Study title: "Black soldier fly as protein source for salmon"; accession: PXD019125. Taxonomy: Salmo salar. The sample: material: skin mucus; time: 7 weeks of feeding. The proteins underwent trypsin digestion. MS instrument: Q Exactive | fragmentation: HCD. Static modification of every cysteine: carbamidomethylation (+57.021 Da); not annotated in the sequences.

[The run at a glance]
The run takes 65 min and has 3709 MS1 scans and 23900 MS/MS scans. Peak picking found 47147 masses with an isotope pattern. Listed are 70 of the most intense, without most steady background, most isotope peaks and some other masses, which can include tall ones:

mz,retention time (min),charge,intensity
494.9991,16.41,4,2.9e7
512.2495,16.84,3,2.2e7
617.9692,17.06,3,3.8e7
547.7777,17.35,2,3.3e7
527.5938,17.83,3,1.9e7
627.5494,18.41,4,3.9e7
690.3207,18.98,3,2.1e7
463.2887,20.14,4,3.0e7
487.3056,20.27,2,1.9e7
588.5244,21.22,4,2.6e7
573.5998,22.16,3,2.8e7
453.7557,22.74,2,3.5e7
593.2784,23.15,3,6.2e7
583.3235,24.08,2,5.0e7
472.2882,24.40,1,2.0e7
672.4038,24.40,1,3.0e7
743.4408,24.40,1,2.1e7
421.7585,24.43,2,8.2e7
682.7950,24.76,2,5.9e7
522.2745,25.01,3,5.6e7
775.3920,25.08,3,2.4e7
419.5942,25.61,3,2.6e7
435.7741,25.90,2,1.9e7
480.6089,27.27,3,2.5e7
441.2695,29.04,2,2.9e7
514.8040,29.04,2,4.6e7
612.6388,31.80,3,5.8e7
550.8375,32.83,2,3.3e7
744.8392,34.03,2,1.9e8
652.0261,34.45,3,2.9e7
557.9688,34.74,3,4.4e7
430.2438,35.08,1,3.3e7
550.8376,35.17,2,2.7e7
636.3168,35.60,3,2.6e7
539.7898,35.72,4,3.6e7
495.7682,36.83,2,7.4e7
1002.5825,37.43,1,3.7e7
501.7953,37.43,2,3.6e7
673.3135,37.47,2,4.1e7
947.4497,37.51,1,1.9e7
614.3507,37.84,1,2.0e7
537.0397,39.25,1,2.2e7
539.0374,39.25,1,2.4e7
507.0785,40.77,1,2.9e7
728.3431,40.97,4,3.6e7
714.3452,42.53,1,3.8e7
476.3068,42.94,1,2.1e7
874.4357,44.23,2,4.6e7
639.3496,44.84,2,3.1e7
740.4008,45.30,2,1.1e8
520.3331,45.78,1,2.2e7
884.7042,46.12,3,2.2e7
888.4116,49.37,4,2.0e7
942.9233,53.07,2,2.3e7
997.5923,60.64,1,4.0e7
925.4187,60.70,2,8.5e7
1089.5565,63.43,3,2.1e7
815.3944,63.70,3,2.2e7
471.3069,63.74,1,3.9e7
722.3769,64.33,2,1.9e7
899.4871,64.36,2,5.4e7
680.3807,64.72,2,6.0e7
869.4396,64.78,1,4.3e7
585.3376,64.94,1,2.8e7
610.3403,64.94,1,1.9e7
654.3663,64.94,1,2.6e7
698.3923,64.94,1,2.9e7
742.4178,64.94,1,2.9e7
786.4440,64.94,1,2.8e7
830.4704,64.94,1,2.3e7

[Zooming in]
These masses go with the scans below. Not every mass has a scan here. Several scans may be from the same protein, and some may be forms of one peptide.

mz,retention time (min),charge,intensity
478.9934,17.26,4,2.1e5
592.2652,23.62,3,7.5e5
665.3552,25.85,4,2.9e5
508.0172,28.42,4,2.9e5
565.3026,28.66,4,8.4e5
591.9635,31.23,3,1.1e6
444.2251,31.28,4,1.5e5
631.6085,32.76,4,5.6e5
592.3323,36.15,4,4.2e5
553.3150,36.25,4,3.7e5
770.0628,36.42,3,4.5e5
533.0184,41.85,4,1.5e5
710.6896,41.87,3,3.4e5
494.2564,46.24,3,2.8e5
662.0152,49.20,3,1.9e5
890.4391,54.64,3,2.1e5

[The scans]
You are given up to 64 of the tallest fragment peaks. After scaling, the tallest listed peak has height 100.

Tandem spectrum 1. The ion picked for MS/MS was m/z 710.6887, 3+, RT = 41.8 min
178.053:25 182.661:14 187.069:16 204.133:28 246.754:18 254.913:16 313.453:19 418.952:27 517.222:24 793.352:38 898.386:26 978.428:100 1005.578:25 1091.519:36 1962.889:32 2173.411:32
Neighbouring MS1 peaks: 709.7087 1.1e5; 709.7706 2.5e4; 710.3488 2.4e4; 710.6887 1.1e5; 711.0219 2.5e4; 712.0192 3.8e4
What each peak is: 204.13 y2 +GK | 793.35 b7 | 978.43 b9 +GQ | 1091.52 b10 +L
Best hit: SREGSEFGQLIDSYIKDGK isolated at M+1
Match confidence: 60%
From: UMP-CMP kinase (cmpk, A0A1S3LWA8), if the peptide is right

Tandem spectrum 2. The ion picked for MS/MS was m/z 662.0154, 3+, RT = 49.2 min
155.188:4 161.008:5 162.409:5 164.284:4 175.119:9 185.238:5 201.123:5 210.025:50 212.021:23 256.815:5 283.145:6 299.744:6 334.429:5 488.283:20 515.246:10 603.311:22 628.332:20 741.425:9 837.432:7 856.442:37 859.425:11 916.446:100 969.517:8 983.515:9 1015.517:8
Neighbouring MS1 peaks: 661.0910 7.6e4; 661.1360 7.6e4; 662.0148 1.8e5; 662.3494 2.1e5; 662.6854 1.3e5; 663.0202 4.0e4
What each peak is: 175.12 y1 +R | 488.28 y4 +AIE | 603.31 y5 +D | 859.43 y8 +GAQ | 916.45 y9 +G | 1015.52 y10 +V | 515.25 b5 | 628.33 b6 +I | 856.44 b8 +LD | 969.52 b9 +L
Best hit: VGKDDILDLVGGAQDAIER
Match confidence: 99%
From: Reticulon (rtn4, A0A1S2WZW4)

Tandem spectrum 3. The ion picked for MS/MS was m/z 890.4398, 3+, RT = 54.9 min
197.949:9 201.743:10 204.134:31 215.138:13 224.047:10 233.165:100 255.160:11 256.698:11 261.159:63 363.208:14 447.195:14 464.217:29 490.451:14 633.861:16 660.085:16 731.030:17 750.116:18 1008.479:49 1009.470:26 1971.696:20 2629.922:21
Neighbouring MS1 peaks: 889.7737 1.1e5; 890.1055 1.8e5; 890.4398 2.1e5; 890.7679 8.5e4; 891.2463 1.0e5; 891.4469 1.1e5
What each peak is: 204.13 y2 +GK | 464.22 y4 +ME | 1008.48 y9 | 261.16 b2 +FL | 447.20 y4-NH3 | 233.17 a2
Best hit: FLIDGFPRNEDNLQGWTTVMEGK isolated at M+2
Match confidence: 55%
From: UMP-CMP kinase (cmpk, A0A1S3LWA8), if the peptide is right

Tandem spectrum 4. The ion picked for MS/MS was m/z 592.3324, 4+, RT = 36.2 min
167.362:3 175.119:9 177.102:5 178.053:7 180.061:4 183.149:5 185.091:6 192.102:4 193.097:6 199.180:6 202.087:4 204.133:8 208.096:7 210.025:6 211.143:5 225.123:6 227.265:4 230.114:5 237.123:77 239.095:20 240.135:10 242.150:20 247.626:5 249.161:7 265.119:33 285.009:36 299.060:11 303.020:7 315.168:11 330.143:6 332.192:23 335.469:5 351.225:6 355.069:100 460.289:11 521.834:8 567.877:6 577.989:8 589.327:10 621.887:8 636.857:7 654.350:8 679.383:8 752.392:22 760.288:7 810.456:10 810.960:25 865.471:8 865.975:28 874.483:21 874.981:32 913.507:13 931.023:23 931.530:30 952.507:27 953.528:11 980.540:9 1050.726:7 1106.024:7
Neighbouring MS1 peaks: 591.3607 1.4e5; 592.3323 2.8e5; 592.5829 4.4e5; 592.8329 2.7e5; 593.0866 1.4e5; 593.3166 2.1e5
What each peak is: 204.13 y2 +GK | 332.19 y3 +Q | 460.29 y4 +K | 589.33 y5 +E | 752.39 y6 +Y | 865.47 y7 +L | 952.51 y8 +S | 810.46 y14^2 | 874.48 y15^2 +Q | 931.02 y16^2 +L | 242.15 b2 +IQ | 315.17 y3-NH3 | 865.98 y15-NH3^2 | 225.12 b2-NH3 | 874.98 y15^2+i | 931.53 y16^2+i
Best hit: IQTYLQSTRPIISLYEKQGK
Match confidence: 99%
From: UMP-CMP kinase (cmpk, A0A1S3LWA8)

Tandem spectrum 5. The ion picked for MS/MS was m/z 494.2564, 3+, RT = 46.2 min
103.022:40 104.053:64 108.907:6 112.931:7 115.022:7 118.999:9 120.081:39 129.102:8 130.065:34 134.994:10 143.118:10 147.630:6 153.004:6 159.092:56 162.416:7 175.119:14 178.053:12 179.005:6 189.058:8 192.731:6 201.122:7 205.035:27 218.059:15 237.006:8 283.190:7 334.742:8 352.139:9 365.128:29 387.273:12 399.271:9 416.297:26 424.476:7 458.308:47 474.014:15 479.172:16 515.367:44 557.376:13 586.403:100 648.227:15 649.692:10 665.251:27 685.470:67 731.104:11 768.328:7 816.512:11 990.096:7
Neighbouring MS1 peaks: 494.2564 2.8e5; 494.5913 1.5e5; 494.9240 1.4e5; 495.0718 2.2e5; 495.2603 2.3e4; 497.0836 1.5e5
What each peak is: 416.30 y3 +LRK | 515.37 y4 +V | 586.40 y5 +A | 685.47 y6 +V | 816.51 y7 +M | 218.06 b2 +CG | 365.13 b3 +F | 479.17 b4 +N | 665.25 b5 +W | 129.10 y1-H2O | 399.27 y3-NH3 | 648.23 b5-NH3 | 104.05 imm(M) | 120.08 imm(F) | 159.09 imm(W)
Best hit: CGFNWMVAVLRK
Match confidence: 99%
From: Sulfotransferase (sult6b1, A0A1S3L7W4)

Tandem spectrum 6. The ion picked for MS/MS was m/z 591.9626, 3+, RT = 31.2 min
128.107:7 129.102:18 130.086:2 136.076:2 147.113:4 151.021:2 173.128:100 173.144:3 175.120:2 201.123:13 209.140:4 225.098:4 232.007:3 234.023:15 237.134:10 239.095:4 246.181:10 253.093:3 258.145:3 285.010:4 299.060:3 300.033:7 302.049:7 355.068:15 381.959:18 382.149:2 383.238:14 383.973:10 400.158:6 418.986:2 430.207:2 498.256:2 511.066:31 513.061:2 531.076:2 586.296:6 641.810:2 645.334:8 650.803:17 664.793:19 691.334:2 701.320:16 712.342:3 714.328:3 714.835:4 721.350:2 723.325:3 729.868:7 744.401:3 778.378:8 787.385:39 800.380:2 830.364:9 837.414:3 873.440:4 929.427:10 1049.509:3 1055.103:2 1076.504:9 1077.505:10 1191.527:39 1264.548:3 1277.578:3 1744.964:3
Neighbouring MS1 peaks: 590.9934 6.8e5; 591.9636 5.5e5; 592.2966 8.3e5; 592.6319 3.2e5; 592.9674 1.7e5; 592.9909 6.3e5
What each peak is: 147.11 y1 +K | 246.18 y2 +V | 383.24 y3 +H | 645.33 y5 +FD | 744.40 y6 +V | 873.44 y7 +E | 729.87 y13^2 | 787.39 y14^2 +D | 201.12 b2 +TV | 129.10 y1-H2O | 130.09 y1-NH3 | 721.35 y13-NH3^2 | 778.38 y14-H2O^2 | 173.13 a2 | 400.16 internal FDH | 430.21 internal DASR
Best hit: TVDASRGVDEVFDHVK
Match confidence: 99%
From: UMP-CMP kinase (cmpk, A0A1S3LWA8)

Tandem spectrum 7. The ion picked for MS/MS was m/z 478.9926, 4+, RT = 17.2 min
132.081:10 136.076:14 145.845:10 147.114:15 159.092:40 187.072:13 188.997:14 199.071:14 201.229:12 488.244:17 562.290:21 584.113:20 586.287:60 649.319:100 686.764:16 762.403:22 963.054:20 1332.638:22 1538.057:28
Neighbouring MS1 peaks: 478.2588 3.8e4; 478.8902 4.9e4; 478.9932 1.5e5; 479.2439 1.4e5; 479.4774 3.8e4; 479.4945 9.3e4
What each peak is: 147.11 y1 +K | 562.29 y5 | 649.32 y6 +S | 762.40 y7 +L | 586.29 b6 | 187.07 internal GE | 159.09 imm(W)
Best hit: KGEVGDWKNHLSEAQSK
Match confidence: 90%
From: Sulfotransferase (sult6b1, A0A1S3L7W4)

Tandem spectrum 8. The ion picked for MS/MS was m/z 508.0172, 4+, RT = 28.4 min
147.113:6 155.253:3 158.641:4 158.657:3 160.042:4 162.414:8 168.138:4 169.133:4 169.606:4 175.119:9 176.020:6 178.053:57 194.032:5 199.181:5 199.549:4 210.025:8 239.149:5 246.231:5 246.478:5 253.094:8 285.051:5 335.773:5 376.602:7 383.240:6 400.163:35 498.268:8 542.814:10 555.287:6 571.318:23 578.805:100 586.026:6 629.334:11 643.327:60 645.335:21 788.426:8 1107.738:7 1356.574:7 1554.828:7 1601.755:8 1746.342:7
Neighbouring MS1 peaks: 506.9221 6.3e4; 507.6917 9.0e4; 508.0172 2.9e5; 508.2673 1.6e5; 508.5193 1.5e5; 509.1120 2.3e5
Relative to scan 6, this peptide measures about 255.17 Da heavier. Recurring here: scan 6's y1, y3 and y5.
What each peak is: 147.11 y1 +K | 383.24 y3 +HV | 498.27 y4 +D | 645.34 y5 +F | 571.32 b5 | 578.81 b11^2 | 643.33 b12^2 +E | 239.15 b2-NH3 | 253.09 internal DH | 400.16 internal FDH
Best hit: VRTVDASRGVDEVFDHVK
Match confidence: 90%
From: UMP-CMP kinase (cmpk, A0A1S3LWA8)

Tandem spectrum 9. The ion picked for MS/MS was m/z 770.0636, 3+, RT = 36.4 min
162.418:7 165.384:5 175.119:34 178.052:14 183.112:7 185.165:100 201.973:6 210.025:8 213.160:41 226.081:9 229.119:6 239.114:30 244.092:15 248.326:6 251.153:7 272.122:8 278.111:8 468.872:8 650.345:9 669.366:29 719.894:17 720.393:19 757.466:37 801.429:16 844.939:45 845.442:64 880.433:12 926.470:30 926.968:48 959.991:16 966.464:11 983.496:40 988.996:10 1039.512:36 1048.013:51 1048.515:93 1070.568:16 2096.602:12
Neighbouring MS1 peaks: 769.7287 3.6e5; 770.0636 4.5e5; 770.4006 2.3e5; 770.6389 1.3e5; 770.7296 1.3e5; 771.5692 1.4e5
What each peak is: 175.12 y1 +R | 757.47 y6 | 669.37 y12^2 | 719.89 y13^2 +T | 801.43 y14^2 +Y | 844.94 y15^2 +S | 926.47 y16^2 +Y | 983.50 y17^2 +N | 1048.01 y18^2 +E | 213.16 b2 +IV | 1070.57 y10-NH3 | 1039.51 y18-NH3^2 | 880.43 b16-NH3^2 | 185.17 a2 | 226.08 internal EN-H2O | 229.12 internal VE | 239.11 internal TH | 244.09 internal EN | 720.39 y13^2+i | 845.44 y15^2+i | 926.97 y16^2+i | 1048.52 y18^2+i
Best hit: IVENYSYTHLSAGDLLRAER isolated at M+1
Match confidence: 90%
From: UMP-CMP kinase (cmpk, A0A1S3LWA8)

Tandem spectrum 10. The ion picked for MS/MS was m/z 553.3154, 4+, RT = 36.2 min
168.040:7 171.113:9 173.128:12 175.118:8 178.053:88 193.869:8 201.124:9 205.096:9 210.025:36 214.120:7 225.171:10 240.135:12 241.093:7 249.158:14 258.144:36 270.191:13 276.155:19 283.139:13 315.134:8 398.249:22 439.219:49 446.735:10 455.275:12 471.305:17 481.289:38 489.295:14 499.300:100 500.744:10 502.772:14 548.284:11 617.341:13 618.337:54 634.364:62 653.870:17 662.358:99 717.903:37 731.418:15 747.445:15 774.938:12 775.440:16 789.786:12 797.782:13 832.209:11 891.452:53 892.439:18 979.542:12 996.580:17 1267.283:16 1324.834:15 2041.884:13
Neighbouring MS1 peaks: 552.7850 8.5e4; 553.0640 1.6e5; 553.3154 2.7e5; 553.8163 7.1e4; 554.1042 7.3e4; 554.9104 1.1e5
What each peak is: 276.16 y2 +EK | 439.22 y3 +Y | 653.87 y11^2 | 717.90 y12^2 +Q | 270.19 b2 +RI | 398.25 b3 +Q | 499.30 b4 +T | 662.36 b5 +Y | 775.44 b6 +L | 258.14 y2-H2O | 481.29 b4-H2O | 471.31 a4 | 634.36 a5 | 747.45 a6
Best hit: RIQTYLQSTRPIISLYEK isolated at M+1
Match confidence: 90%
From: UMP-CMP kinase (cmpk, A0A1S3LWA8)

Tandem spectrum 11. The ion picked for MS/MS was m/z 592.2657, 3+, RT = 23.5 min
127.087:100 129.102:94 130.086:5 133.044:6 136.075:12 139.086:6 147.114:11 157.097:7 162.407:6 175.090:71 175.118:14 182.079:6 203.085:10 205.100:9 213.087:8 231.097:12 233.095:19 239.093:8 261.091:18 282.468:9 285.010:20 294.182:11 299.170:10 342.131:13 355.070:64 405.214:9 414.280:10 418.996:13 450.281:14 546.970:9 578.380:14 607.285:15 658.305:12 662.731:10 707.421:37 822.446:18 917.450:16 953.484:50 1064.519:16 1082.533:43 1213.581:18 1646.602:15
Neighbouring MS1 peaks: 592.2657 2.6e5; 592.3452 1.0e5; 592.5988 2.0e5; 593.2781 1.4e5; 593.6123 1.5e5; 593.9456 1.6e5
What each peak is: 175.12 y1 +R | 450.28 y3 +KF | 578.38 y4 +K | 707.42 y5 +E | 822.45 y6 +D | 953.48 y7 +M | 1082.53 y8 +E | 1213.58 y9 +M | 607.29 y9^2 | 203.09 b2 +AM | 1064.52 y8-H2O | 175.09 a2
Best hit: AMEETMEMDEKKFR
Match confidence: 99%
From: UMP-CMP kinase (cmpk, A0A1S3LWA8)

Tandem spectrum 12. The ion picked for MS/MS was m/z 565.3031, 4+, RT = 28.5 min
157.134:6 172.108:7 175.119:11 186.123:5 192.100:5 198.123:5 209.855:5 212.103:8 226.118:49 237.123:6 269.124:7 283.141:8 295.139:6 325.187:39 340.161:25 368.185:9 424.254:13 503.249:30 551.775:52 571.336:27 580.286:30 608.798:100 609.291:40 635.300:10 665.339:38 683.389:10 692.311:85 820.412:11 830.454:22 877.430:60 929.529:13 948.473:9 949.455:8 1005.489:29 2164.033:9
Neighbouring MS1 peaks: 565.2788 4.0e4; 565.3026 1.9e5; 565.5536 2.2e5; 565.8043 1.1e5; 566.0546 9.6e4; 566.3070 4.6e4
What each peak is: 175.12 y1 +R | 635.30 y5 | 692.31 y6 +G | 820.41 y7 +K | 877.43 y8 +G | 948.47 y9 +A | 1005.49 y10 +G | 503.25 y10^2 | 551.78 y11^2 +P | 368.19 y11^3 | 580.29 y12^2 +G | 608.80 y13^2 +G | 665.34 y14^2 +L | 683.39 b6 | 830.45 b7 +F | 929.53 b8 +V | 186.12 internal GK | 198.12 internal PQ-CO | 212.10 internal GGP | 226.12 internal PQ | 269.12 internal GGPG | 283.14 internal GPGA | 325.19 internal PQV | 424.25 internal PQVV
Best hit: MKPQVVFVLGGPGAGKGTQCAR
Match confidence: 99%
From: UMP-CMP kinase (cmpk, A0A1S3LWA8)

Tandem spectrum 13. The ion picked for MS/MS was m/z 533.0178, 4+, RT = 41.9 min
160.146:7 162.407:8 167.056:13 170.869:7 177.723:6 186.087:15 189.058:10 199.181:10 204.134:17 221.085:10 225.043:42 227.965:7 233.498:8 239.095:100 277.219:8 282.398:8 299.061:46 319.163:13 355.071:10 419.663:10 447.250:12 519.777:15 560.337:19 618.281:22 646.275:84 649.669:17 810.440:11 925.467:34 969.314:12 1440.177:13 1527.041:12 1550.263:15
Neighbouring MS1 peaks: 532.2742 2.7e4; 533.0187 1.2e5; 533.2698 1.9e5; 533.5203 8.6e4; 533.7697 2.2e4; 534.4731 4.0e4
What each peak is: 204.13 y2 +GK | 319.16 y3 +D | 447.25 y4 +K | 560.34 y5 +I | 810.44 y7 +SY | 925.47 y8 +D | 519.78 y9^2 +I | 646.28 b6 | 618.28 a6
Best hit: SREGSEFGQLIDSYIKDGK
Match confidence: 90%
From: UMP-CMP kinase (cmpk, A0A1S3LWA8)

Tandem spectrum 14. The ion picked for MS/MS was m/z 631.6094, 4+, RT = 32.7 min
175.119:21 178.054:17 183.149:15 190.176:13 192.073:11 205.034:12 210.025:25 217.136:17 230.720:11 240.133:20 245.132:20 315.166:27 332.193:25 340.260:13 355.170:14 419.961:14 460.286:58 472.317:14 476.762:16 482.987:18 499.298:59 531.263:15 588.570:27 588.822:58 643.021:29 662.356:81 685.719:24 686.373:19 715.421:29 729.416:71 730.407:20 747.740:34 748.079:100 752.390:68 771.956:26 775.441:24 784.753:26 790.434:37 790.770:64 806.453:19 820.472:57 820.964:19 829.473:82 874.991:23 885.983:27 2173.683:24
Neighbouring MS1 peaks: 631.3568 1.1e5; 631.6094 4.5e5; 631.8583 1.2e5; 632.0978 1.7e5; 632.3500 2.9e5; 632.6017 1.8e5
What each peak is: 332.19 y3 +QGK | 460.29 y4 +K | 752.39 y6 +YE | 476.76 y8^2 +SL | 499.30 b4 | 662.36 b5 +Y | 775.44 b6 +L | 729.42 b12^2 | 829.47 b14^2 +IS | 315.17 y3-NH3 | 820.47 b14-H2O^2 | 820.96 b14-NH3^2
Best hit: RIQTYLQSTRPIISLYEKQGK isolated at M+1
Match confidence: 90%
From: UMP-CMP kinase (cmpk, A0A1S3LWA8)

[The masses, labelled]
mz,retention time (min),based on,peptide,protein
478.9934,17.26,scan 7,KGEVGDWKNHLSEAQSK,sult6b1
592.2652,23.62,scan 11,AMEETMEMDEKKFR,cmpk
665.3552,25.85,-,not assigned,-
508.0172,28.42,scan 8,VRTVDASRGVDEVFDHVK,cmpk
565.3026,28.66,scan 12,MKPQVVFVLGGPGAGKGTQCAR,cmpk
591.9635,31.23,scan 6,TVDASRGVDEVFDHVK,cmpk
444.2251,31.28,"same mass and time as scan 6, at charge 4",TVDASRGVDEVFDHVK,cmpk
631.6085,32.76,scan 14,RIQTYLQSTRPIISLYEKQGK isolated at M+1,cmpk
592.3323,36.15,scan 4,IQTYLQSTRPIISLYEKQGK,cmpk
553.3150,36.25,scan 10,RIQTYLQSTRPIISLYEK isolated at M+1,cmpk
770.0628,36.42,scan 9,IVENYSYTHLSAGDLLRAER isolated at M+1,cmpk
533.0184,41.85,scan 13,SREGSEFGQLIDSYIKDGK,cmpk
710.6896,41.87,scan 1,SREGSEFGQLIDSYIKDGK isolated at M+1 (uncertain),"cmpk, if the peptide is right"
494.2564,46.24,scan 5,CGFNWMVAVLRK,sult6b1
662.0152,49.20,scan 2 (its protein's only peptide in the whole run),VGKDDILDLVGGAQDAIER,rtn4 (rests on one peptide)
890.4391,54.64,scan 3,FLIDGFPRNEDNLQGWTTVMEGK isolated at M+2 (uncertain),"cmpk, if the peptide is right"

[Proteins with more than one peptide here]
- Scans 4, 6, 8, 9, 10, 11, 12, 13 and 14: 9 peptides of UMP-CMP kinase (cmpk, A0A1S3LWA8). These scans cover residues 24-84, 98-111 and 174-212 of its 219 residues. Scans 1 and 3 may belong here too.
- Scans 5 and 7: 2 peptides of Sulfotransferase (sult6b1, A0A1S3L7W4). These scans cover residues 92-103 and 286-302 of its 328 residues.